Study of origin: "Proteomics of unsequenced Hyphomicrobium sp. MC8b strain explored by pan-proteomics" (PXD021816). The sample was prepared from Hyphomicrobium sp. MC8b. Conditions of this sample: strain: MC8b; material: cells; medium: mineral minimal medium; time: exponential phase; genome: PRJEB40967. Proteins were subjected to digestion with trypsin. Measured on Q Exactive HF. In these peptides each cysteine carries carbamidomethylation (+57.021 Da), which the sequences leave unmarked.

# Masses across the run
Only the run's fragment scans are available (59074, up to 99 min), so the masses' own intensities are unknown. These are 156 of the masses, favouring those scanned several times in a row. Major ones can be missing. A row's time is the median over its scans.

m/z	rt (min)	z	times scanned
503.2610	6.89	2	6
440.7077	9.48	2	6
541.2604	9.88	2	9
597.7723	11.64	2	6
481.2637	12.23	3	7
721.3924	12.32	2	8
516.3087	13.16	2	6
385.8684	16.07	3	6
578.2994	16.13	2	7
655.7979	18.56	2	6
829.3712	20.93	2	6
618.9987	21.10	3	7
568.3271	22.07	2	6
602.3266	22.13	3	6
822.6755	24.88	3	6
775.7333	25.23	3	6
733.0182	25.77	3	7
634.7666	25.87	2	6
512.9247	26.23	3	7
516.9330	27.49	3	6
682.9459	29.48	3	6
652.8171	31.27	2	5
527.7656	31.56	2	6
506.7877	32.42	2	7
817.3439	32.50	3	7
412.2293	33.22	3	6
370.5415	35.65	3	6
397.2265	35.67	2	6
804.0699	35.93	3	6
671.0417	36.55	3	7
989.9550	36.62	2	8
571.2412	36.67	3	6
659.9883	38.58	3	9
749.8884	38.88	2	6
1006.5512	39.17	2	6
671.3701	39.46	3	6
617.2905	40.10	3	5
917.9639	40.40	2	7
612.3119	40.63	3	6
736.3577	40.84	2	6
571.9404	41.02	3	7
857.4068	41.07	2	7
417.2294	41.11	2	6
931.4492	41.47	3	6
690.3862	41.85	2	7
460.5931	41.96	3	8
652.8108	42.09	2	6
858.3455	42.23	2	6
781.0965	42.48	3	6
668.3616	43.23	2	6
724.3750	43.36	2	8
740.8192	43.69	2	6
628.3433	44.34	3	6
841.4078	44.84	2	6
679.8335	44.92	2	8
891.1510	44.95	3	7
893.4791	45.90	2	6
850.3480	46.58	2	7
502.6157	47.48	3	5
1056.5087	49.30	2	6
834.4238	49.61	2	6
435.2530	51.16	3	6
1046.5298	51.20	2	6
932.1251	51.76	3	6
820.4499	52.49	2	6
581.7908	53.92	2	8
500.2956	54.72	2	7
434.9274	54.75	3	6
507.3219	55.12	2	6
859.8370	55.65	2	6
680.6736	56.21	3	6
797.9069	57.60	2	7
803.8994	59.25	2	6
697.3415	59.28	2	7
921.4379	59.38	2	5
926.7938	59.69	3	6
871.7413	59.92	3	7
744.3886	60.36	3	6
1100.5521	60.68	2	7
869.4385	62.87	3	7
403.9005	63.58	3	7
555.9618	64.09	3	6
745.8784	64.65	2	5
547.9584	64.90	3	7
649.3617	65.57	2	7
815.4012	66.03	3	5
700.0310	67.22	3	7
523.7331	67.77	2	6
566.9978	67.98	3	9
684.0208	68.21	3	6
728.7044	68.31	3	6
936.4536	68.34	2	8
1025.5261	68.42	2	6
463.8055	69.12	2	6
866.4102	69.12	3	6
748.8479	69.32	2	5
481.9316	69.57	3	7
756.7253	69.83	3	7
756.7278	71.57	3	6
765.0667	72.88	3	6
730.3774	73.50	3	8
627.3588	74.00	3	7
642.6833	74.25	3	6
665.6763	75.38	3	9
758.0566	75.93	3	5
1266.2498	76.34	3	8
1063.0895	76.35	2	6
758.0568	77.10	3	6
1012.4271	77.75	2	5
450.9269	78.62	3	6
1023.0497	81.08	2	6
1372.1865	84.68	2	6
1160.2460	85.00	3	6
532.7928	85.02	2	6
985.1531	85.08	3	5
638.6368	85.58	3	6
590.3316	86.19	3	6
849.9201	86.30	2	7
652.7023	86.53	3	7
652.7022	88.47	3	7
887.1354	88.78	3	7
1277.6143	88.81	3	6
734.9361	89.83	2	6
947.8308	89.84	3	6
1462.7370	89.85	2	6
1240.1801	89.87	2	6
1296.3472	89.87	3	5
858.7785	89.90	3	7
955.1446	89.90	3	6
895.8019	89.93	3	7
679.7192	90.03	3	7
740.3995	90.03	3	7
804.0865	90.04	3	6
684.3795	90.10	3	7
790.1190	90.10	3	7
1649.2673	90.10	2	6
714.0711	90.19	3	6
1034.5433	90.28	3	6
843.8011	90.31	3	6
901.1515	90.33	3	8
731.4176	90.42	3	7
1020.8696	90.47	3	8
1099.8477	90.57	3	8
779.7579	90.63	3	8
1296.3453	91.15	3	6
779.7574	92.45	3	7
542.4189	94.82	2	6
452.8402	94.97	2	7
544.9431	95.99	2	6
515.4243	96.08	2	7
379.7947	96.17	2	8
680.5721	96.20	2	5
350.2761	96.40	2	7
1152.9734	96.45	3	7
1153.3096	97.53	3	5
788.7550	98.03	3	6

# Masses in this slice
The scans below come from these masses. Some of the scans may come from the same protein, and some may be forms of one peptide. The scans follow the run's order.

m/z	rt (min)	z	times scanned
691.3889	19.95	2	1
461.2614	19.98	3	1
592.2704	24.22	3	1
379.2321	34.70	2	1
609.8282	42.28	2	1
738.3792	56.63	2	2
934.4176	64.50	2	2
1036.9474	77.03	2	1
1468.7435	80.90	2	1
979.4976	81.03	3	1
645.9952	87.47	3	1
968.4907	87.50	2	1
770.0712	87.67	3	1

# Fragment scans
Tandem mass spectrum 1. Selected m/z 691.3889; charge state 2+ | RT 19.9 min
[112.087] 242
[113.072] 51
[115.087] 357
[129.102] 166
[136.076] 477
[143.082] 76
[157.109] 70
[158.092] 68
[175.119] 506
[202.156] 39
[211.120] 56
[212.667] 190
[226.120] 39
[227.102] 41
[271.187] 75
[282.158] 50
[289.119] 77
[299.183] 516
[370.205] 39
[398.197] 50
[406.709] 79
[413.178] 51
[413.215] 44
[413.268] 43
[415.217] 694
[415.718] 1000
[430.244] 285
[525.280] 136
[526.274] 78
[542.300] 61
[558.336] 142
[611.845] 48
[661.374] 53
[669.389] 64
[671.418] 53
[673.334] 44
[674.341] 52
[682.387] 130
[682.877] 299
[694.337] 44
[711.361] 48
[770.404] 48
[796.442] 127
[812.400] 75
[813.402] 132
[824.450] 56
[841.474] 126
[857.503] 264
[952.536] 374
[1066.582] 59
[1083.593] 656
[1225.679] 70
Ions assigned: none made
Top candidate: none found

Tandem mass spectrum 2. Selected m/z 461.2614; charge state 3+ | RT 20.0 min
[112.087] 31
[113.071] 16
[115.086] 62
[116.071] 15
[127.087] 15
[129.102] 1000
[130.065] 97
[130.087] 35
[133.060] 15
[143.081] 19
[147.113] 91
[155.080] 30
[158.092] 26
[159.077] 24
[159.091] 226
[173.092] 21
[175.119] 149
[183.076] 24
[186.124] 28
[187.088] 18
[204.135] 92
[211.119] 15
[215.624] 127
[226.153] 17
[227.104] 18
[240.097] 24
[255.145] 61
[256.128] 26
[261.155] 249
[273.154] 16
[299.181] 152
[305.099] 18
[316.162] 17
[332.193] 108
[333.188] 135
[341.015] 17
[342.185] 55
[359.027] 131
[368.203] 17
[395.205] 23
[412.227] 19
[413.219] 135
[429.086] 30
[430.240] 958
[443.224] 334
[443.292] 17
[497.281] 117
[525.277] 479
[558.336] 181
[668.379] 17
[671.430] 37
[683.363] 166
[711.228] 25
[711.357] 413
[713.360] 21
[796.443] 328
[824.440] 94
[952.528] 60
Ions assigned: none made
Top candidate: no peptide assigned

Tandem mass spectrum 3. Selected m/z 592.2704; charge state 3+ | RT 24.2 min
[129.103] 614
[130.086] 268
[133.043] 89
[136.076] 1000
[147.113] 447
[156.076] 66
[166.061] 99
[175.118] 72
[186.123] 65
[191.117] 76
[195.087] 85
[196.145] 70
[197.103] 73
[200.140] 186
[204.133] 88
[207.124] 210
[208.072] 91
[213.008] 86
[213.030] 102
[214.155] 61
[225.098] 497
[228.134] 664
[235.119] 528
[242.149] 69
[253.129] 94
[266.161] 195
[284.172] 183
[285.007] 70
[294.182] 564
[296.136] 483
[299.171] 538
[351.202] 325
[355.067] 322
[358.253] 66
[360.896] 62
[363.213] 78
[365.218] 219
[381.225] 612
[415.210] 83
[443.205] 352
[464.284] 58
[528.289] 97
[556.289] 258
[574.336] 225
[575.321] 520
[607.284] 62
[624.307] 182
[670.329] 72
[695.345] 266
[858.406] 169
Ions assigned: y(1)-H2O (129.10), y(1)-NH3 (130.09), imm. C(cam) (133.04), imm. Y (136.08), y(1) (147.11), y(3) 2+ (191.12), a(2) (197.10), internal-LN-CO (200.14), internal-PH-CO (207.12), b(2) (225.10), internal-LN (228.13), internal-PH (235.12), y(2)-H2O (266.16), y(2) (284.17), b(3) (296.14), y(3)-H2O (363.21), y(3) (381.23), a(4) (415.21), b(4) (443.21), a(5) (528.29), b(5) (556.29), y(5)-NH3 (607.28), y(5) (624.31), b(6) (670.33), y(6) (695.35), y(7) (858.41)
Top candidate: SHAFLNSCYANEPHK (prob. 0.99)
From: Molybdopterin dinucleotide-binding region (HYPDE_31478, N0BCX9, Hyphomicrobium denitrificans)

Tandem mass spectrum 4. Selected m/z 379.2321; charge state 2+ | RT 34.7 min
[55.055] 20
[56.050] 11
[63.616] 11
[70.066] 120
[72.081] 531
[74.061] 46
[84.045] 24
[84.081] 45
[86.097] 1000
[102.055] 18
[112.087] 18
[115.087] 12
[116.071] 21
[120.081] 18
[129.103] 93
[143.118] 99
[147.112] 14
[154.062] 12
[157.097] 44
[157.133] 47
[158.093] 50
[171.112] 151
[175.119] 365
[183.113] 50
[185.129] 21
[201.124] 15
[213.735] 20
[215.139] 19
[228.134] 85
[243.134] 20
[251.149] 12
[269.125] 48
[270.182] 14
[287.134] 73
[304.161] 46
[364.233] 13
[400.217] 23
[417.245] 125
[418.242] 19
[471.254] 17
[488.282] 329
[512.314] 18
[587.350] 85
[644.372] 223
Ions assigned: imm. V (72.08), imm. E-H2O (84.05), imm. L/I (86.10), imm. E (102.06), imm. R-NH3 (112.09), internal-GV-CO (129.10), a(2) (143.12), internal-GV (157.10), internal-AI-CO (157.13), y(1)-NH3 (158.09), b(2) (171.11), y(1) (175.12), internal-AI (185.13), internal-IE-CO (215.14), internal-GVA (228.13), internal-IE (243.13), b(3) (270.18), y(2)-NH3 (287.13), y(2) (304.16), y(3)-NH3 (400.22), y(3) (417.25), y(4)-NH3 (471.25), y(4) (488.28), y(5) (587.35), y(6) (644.37)
Top candidate: IGVAIER (prob. 0.50); alternatively LGVALER (prob. 0.50)
From: Molybdopterin dinucleotide-binding region (HYPDE_31478, N0BCX9, Hyphomicrobium denitrificans)

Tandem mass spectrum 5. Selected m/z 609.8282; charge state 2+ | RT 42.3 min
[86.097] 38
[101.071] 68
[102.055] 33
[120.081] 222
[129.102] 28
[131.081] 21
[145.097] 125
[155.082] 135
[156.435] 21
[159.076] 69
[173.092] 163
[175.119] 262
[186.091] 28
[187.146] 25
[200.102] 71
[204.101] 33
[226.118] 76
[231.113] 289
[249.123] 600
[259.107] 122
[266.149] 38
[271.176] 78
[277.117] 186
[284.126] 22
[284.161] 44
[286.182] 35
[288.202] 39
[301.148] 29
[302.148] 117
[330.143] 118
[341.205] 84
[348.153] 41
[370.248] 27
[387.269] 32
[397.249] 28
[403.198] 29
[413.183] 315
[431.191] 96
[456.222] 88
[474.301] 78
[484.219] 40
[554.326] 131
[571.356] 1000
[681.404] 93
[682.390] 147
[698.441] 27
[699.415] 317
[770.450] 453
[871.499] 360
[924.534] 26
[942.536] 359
Ions assigned: imm. L/I (86.10), imm. Q (101.07), a(1) (102.06), imm. F (120.08), internal-AT-CO (145.10), internal-AT-H2O (155.08), internal-AT (173.09), y(1) (175.12), internal-AQ (200.10), internal-QP (226.12), a(2) (249.12), b(2)-H2O (259.11), internal-PSV-H2O (266.15), y(2)-NH3 (271.18), b(2) (277.12), internal-PSV (284.16), y(5) 2+ (286.18), y(2) (288.20), internal-TAQ (301.15), b(3)-H2O (330.14), y(6)-H2O 2+ (341.21), b(3) (348.15), y(3)-NH3 (370.25), y(3) (387.27), b(4)-H2O (431.19), y(4) (474.30), y(5)-NH3 (554.33), y(5) (571.36), y(6)-H2O (681.40), y(6)-NH3 (682.39), y(6) (699.42), y(7) (770.45), y(8) (871.50), y(9)-H2O (924.53), y(9) (942.54)
Top candidate: EFATAQPSVIR (prob. 0.99)
From: Molybdopterin dinucleotide-binding region (HYPDE_31478, N0BCX9, Hyphomicrobium denitrificans)

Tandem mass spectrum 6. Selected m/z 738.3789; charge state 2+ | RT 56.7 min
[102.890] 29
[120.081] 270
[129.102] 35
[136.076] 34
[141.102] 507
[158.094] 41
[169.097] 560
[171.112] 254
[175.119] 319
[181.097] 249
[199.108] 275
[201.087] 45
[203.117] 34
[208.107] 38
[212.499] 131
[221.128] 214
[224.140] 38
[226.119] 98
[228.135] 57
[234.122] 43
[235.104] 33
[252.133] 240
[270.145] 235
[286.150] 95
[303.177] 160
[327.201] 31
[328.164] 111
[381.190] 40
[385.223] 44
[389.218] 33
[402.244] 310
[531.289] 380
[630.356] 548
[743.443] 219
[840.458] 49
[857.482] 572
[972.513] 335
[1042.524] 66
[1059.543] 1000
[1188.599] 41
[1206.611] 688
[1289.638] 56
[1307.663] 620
Ions assigned: imm. F (120.08), a(2) (141.10), y(1)-NH3 (158.09), b(2) (169.10), internal-PT-CO (171.11), y(1) (175.12), internal-PT-H2O (181.10), internal-PT (199.11), internal-NL (228.14), b(3)-H2O (252.13), b(3) (270.15), y(2)-NH3 (286.15), y(2) (303.18), internal-NLV (327.20), y(3)-NH3 (385.22), y(3) (402.24), y(4) (531.29), y(5) (630.36), y(6) (743.44), y(7)-NH3 (840.46), y(7) (857.48), y(8) (972.51), y(9)-NH3 (1042.52), y(9) (1059.54), y(10)-H2O (1188.60), y(10) (1206.61), y(11)-H2O (1289.64), y(11) (1307.66)
Top candidate: APTFSDNLVEVQR (prob. 0.99)
From: Molybdopterin dinucleotide-binding region (HYPDE_31478, N0BCX9, Hyphomicrobium denitrificans)

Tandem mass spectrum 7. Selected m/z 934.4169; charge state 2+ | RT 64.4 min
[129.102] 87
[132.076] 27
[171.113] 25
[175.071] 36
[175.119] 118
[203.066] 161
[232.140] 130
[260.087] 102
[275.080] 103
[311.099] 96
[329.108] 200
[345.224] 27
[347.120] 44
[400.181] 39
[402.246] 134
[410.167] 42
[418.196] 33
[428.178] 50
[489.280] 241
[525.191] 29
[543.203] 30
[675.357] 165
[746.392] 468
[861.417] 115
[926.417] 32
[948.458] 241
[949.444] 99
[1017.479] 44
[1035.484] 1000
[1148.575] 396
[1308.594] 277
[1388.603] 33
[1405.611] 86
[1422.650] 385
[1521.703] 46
Ions assigned: internal-GL (171.11), a(2) (175.07), y(1) (175.12), b(2) (203.07), y(2) (232.14), b(3) (260.09), internal-NC (275.08), b(4)-H2O (329.11), y(3) (345.22), b(4) (347.12), y(4) (402.25), b(5)-H2O (428.18), b(6)-NH3 (543.20), y(6) (675.36), y(7) (746.39), y(8) (861.42), y(9) (948.46), y(10)-H2O (1017.48), y(10) (1035.48), y(11) (1148.58), y(12) (1308.59), y(13)-NH3 (1405.61), y(13) (1422.65), y(14) (1521.70)
Top candidate: SDGSVNCISSDALCGLGR (prob. 0.99)
From: Molybdopterin dinucleotide-binding region (HYPDE_31478, N0BCX9, Hyphomicrobium denitrificans)

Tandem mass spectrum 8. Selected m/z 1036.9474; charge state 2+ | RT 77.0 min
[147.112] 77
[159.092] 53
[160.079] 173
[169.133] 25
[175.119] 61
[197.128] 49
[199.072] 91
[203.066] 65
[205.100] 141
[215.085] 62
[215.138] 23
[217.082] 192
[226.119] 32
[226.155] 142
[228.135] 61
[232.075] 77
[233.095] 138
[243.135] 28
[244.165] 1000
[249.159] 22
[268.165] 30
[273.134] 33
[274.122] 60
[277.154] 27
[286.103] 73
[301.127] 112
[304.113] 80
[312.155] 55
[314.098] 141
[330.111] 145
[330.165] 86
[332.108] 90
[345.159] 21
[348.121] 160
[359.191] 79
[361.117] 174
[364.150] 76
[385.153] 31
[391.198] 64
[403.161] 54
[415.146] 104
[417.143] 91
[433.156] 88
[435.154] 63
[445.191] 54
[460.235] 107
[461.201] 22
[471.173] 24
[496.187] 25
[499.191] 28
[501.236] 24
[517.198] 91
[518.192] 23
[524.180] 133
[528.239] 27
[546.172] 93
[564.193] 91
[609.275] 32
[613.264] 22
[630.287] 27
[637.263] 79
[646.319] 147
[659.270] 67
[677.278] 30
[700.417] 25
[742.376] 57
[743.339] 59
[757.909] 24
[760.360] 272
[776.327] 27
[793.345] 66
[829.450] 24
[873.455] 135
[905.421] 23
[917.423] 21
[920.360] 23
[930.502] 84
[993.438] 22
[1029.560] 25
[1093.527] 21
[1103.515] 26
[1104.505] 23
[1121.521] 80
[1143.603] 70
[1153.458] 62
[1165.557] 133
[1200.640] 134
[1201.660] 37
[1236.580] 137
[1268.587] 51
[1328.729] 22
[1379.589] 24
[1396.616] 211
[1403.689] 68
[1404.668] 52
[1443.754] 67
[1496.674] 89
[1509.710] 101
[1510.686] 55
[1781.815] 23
Ions assigned: y(1) (147.11), imm. W (159.09), internal-TD-H2O (199.07), internal-DS (203.07), a(2) (205.10), b(2)-H2O (215.09), internal-EL-CO (215.14), internal-TD (217.08), y(2)-H2O (226.16), internal-IN (228.14), internal-CA (232.08), b(2) (233.10), internal-EL (243.14), y(2) (244.17), internal-YI-CO (249.16), internal-NW-CO (273.13), internal-LC (274.12), internal-YI (277.15), internal-TDS-H2O (286.10), internal-NW (301.13), internal-TDS (304.11), internal-SEL-H2O (312.16), internal-DSE-H2O (314.10), b(3)-H2O (330.11), internal-SEL (330.17), internal-DSE (332.11), internal-LCA (345.16), b(3) (348.12), y(3) (359.19), internal-CAE (361.12), internal-AEY (364.15), internal-ELC-H2O (385.15), internal-YIN (391.20), internal-ELC (403.16), b(4)-H2O (417.14), internal-TDSE (433.16), b(4) (435.15), internal-DSEL (445.19), y(4) (460.24), internal-NWTD (517.20), internal-CAEY (524.18), b(5) (564.19), y(5) (646.32), b(6)-H2O (659.27), b(6) (677.28), y(6)-NH3 (743.34), y(6) (760.36), y(7) (873.46), y(9) (1165.56), y(10) (1236.58), y(11)-NH3 (1379.59), y(11) (1396.62), y(12) (1509.71)
Top candidate: MTDSELCAEYINWTDPK (prob. 0.99)
From: a variant or close relative of Molybdopterin dinucleotide-binding region (HYPDE_31478, N0BCX9, Hyphomicrobium denitrificans)

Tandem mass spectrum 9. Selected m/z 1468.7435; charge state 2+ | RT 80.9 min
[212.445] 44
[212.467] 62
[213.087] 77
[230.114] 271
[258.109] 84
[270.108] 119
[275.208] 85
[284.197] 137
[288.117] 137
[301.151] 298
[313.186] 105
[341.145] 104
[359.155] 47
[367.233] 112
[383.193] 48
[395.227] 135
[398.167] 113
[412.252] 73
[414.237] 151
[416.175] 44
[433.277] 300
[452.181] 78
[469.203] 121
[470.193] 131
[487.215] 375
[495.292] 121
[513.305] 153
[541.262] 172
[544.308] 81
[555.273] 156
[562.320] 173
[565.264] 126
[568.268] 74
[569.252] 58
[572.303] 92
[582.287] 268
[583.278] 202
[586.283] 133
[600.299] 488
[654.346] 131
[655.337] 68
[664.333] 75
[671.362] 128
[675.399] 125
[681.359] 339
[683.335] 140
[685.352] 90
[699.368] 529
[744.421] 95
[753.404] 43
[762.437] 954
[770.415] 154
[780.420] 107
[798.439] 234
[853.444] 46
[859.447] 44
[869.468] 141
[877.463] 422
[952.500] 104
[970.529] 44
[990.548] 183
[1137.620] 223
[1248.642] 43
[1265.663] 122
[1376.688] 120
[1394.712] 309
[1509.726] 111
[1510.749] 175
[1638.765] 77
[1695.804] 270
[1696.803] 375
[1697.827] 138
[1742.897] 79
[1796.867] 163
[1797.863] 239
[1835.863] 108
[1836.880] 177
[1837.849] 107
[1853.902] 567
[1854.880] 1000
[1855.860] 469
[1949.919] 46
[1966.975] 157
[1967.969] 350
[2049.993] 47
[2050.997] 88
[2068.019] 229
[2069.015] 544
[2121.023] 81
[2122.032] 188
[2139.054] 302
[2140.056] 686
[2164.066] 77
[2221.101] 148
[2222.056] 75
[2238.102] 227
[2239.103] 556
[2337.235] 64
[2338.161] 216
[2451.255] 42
Ions assigned: internal-TQ (230.11), internal-EQ (258.11), b(3)-H2O (270.11), y(2) (275.21), internal-ALV (284.20), b(3) (288.12), internal-TQA (301.15), internal-QAL (313.19), internal-ETQ-H2O (341.15), internal-ETQ (359.16), b(4)-H2O (398.17), internal-QALV (412.25), internal-TQAL (414.24), b(4) (416.18), y(4) (433.28), b(5)-H2O (469.20), b(5)-NH3 (470.19), b(5) (487.22), y(5)-H2O (544.31), y(5) (562.32), a(6) (572.30), b(6)-H2O (582.29), b(6)-NH3 (583.28), b(6) (600.30), y(6) (675.40), b(7)-H2O (681.36), b(7) (699.37), y(7)-H2O (744.42), y(7) (762.44), b(8)-H2O (780.42), b(8) (798.44), y(8)-H2O (859.45), b(9) (869.47), y(8) (877.46), b(10)-H2O (952.50), b(10) (970.53), y(9) (990.55), y(10) (1137.62), y(11)-NH3 (1248.64), y(11) (1265.66), y(12)-H2O (1376.69), y(12) (1394.71), y(13) (1509.73), y(14) (1638.77), y(15) (1695.80), y(15) isotope (1696.80), y(16) (1796.87), y(16) isotope (1797.86), y(17)-H2O (1835.86), y(17)-NH3 (1836.88), y(17) (1853.90), y(18)-NH3 (1949.92), y(18) (1966.98), y(18) isotope (1967.97), y(19)-H2O (2049.99), y(19)-NH3 (2051.00), y(19) (2068.02), y(19) isotope (2069.02), y(20)-H2O (2121.02), y(20)-NH3 (2122.03), y(20) (2139.05), y(20) isotope (2140.06), y(21)-NH3 (2221.10), y(21) (2238.10), y(21) isotope (2239.10)
Top candidate: GETQALVVATLGTGEDEQFIDSLEGTKK (prob. 0.99)

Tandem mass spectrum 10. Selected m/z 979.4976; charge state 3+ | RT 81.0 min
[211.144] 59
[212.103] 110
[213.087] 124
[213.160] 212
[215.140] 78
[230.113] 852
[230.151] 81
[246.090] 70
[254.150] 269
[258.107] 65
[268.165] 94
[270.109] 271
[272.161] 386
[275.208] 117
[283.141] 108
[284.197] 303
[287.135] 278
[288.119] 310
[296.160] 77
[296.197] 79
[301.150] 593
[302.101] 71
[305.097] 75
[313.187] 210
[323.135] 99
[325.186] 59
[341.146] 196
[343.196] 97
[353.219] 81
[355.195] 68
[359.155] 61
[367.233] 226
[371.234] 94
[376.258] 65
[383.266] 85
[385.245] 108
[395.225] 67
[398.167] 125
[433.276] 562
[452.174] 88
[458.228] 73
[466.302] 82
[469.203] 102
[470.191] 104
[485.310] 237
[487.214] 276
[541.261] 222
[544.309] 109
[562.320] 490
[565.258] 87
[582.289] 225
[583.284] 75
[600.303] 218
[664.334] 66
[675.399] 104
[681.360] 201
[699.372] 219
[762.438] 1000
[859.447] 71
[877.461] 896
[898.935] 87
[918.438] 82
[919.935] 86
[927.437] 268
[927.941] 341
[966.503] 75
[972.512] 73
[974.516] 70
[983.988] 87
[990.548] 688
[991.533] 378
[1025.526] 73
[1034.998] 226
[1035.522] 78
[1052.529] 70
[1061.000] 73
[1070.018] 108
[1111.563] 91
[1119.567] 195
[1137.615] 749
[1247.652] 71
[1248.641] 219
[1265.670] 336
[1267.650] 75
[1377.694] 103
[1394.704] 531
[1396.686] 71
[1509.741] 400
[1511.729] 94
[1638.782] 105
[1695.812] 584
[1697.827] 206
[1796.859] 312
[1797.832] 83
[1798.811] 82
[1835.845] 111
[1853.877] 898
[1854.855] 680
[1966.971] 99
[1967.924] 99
Same neutral mass as scan 9, at another charge and at about the same time. The peaks in common include scan 9's y(11), y(12), y(13), y(14), y(15), y(16), y(17) and y(18).
Ions assigned: internal-TQ-H2O (212.10), internal-LV (213.16), internal-TL (215.14), internal-TQ (230.11), internal-TK (230.15), internal-VAT-H2O (254.15), internal-EQ (258.11), b(3)-H2O (270.11), internal-VAT (272.16), y(2) (275.21), internal-TQA-H2O (283.14), internal-ALV (284.20), b(3) (288.12), internal-TQA (301.15), internal-GED (302.10), internal-QAL (313.19), internal-ETQ-H2O (341.15), internal-ATLG (343.20), internal-ETQ (359.16), y(3) (376.26), internal-ALVV (383.27), internal-VATL (385.25), b(4)-H2O (398.17), y(4) (433.28), b(5)-H2O (469.20), b(5)-NH3 (470.19), b(5) (487.21), y(5)-H2O (544.31), y(5) (562.32), b(6)-H2O (582.29), b(6) (600.30), y(6) (675.40), b(7)-H2O (681.36), b(7) (699.37), y(7) (762.44), y(8)-H2O (859.45), y(8) (877.46), y(16) 2+ (898.94), y(17)-H2O 2+ (918.44), y(17) 2+ (927.44), y(17) 2+ isotope (927.94), y(18) 2+ (983.99), y(9) (990.55), y(20) 2+ (1070.02), y(21) 2+ (1119.57), y(10) (1137.62), y(11)-H2O (1247.65), y(11)-NH3 (1248.64), y(11) (1265.67), y(12)-NH3 (1377.69), y(12) (1394.70), y(13) (1509.74), y(14) (1638.78), y(15) (1695.81), y(16) (1796.86), y(17)-H2O (1835.85), y(17) (1853.88), y(18) (1966.97)
Top candidate: GETQALVVATLGTGEDEQFIDSLEGTKK (prob. 0.99)

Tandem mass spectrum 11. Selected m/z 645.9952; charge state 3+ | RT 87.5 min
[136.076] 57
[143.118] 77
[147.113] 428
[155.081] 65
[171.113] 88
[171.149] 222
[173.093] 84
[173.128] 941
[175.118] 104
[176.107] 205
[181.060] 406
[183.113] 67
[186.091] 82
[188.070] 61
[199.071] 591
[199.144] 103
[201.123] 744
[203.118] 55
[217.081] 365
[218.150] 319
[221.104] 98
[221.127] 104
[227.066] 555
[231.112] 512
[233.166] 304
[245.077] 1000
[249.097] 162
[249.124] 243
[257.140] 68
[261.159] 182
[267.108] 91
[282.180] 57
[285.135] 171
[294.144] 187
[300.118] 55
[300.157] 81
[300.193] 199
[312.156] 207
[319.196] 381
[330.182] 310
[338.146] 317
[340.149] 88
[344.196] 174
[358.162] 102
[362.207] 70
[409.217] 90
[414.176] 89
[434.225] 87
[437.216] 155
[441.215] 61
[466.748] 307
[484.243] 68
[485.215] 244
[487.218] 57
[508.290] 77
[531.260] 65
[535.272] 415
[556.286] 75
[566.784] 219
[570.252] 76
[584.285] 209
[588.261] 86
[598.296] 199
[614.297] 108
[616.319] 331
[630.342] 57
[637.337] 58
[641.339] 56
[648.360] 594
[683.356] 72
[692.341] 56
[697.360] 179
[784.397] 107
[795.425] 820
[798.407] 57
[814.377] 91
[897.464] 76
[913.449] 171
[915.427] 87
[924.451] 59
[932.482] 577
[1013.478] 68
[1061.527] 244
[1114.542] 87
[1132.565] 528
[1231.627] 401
Ions assigned: internal-VA-CO (143.12), y(1) (147.11), internal-TA-H2O (155.08), internal-VA (171.11), internal-VV-CO (171.15), internal-TA (173.09), internal-VV (199.14), y(2)-NH3 (201.12), a(2) (217.08), y(2) (218.15), internal-FT-CO (221.13), b(2)-H2O (227.07), internal-FT-H2O (231.11), internal-LF-CO (233.17), b(2) (245.08), internal-EH-H2O (249.10), internal-FT (249.12), internal-HF-CO (257.14), internal-LF (261.16), internal-EH (267.11), internal-TVV-H2O (282.18), internal-HF (285.14), internal-VAE (300.16), internal-TVV (300.19), y(3) (319.20), internal-AEH (338.15), b(3)-H2O (340.15), internal-LFT-H2O (344.20), b(3) (358.16), internal-LFT (362.21), internal-EHF (414.18), y(4) (434.23), internal-VAEH (437.22), y(8) 2+ (466.75), internal-AEHF (485.22), b(4)-H2O (487.22), y(9) 2+ (531.26), y(5) (535.27), y(10) 2+ (566.78), b(5)-H2O (588.26), y(11) 2+ (616.32), y(6)-H2O (630.34), y(6) (648.36), y(7) (795.43), y(8) (932.48), y(9) (1061.53), y(10)-H2O (1114.54), y(10) (1132.57), y(11) (1231.63)
Top candidate: EDLFTVVAEHFITDTAK (prob. 0.50); alternatively EDLFTVVAEHFLTDTAK (prob. 0.50)
From: a variant or close relative of Molybdopterin dinucleotide-binding region (HYPDE_31478, N0BCX9, Hyphomicrobium denitrificans)

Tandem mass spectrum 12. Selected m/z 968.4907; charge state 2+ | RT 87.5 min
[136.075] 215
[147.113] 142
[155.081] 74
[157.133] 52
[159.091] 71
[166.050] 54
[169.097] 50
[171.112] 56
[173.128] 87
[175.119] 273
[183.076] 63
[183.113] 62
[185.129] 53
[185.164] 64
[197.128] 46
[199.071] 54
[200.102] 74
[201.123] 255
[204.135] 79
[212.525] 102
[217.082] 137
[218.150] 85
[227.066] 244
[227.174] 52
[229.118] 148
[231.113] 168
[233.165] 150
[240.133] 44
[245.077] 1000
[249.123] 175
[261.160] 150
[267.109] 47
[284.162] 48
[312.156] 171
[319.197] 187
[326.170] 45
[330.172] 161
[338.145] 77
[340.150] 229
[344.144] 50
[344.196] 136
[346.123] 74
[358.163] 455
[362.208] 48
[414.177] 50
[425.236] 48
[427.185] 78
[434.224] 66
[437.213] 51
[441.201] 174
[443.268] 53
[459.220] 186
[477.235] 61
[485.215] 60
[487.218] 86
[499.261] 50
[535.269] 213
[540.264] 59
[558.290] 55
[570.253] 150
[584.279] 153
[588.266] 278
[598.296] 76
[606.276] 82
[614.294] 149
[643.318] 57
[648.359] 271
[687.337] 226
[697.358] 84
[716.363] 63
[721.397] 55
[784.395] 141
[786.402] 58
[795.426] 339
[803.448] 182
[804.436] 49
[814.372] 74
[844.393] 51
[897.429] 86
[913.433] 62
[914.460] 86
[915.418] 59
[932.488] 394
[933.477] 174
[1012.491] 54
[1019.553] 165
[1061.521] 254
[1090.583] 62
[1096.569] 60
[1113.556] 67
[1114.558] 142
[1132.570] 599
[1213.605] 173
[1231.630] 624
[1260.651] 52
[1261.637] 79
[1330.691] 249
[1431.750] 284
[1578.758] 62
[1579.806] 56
Ions assigned: y(1) (147.11), internal-VA (171.11), y(2)-NH3 (201.12), a(2) (217.08), y(2) (218.15), b(2)-H2O (227.07), internal-DL (229.12), internal-FT-H2O (231.11), internal-LF-CO (233.17), b(2) (245.08), internal-FT (249.12), internal-LF (261.16), internal-EH (267.11), y(3) (319.20), internal-AEH (338.15), b(3)-H2O (340.15), internal-LFT-H2O (344.20), b(3) (358.16), internal-LFT (362.21), internal-EHF (414.18), y(4) (434.22), internal-VAEH (437.21), internal-DLFT (477.24), internal-AEHF (485.22), b(4)-H2O (487.22), y(5) (535.27), b(5)-H2O (588.27), b(5) (606.28), y(6) (648.36), b(6)-H2O (687.34), b(7)-H2O (786.40), y(7) (795.43), y(8)-H2O (914.46), y(8) (932.49), y(9) (1061.52), y(10)-H2O (1114.56), y(10) (1132.57), y(11)-H2O (1213.61), y(11) (1231.63), y(12) (1330.69), y(13) (1431.75)
Top candidate: EDLFTVVAEHFITDTAK (prob. 0.50); alternatively EDLFTVVAEHFLTDTAK (prob. 0.50)
From: a variant or close relative of Molybdopterin dinucleotide-binding region (HYPDE_31478, N0BCX9, Hyphomicrobium denitrificans)

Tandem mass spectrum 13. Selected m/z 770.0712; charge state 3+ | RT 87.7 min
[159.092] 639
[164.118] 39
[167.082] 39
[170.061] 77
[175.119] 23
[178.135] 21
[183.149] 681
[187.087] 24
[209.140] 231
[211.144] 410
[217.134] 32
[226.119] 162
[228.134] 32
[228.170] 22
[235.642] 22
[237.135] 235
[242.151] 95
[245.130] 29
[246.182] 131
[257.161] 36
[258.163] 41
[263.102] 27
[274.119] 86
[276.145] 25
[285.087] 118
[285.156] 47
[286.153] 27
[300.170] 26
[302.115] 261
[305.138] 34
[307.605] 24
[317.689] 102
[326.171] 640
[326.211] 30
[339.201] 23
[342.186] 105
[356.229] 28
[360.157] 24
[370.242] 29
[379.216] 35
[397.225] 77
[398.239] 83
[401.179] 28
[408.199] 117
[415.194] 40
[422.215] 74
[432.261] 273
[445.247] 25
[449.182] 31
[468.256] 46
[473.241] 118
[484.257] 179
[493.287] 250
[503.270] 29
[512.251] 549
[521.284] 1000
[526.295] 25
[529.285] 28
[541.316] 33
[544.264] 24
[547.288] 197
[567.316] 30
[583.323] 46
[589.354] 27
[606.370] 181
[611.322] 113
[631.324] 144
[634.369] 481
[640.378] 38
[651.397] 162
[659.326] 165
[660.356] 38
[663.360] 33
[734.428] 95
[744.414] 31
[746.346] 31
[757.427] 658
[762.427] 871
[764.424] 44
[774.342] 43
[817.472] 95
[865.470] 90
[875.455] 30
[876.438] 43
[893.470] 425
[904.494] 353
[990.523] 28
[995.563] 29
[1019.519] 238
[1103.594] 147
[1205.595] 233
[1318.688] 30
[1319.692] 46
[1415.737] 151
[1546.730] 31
Ions assigned: none made
Top candidate: no confident match

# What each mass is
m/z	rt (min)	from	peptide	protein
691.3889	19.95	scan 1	unknown	-
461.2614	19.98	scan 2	unknown	-
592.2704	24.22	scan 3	SHAFLNSCYANEPHK	Molybdopterin dinucleotide-binding region (N0BCX9)
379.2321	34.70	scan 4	IGVAIER (I or L uncertain)	Molybdopterin dinucleotide-binding region (N0BCX9)
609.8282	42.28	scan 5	EFATAQPSVIR	Molybdopterin dinucleotide-binding region (N0BCX9)
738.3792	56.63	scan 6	APTFSDNLVEVQR	Molybdopterin dinucleotide-binding region (N0BCX9)
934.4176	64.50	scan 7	SDGSVNCISSDALCGLGR	Molybdopterin dinucleotide-binding region (N0BCX9)
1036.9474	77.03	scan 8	MTDSELCAEYINWTDPK	a variant or close relative of Molybdopterin dinucleotide-binding region (N0BCX9)
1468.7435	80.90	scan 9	GETQALVVATLGTGEDEQFIDSLEGTKK	-
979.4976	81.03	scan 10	GETQALVVATLGTGEDEQFIDSLEGTKK	-
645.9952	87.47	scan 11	EDLFTVVAEHFITDTAK (I or L uncertain)	a variant or close relative of Molybdopterin dinucleotide-binding region (N0BCX9)
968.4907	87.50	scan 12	EDLFTVVAEHFITDTAK (I or L uncertain)	a variant or close relative of Molybdopterin dinucleotide-binding region (N0BCX9)
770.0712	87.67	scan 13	unknown	-

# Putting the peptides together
- Scans 3, 4, 5, 6, 7, 8, 11 and 12: 7 peptides of Molybdopterin dinucleotide-binding region (HYPDE_31478, N0BCX9, Hyphomicrobium denitrificans) or of its close relatives.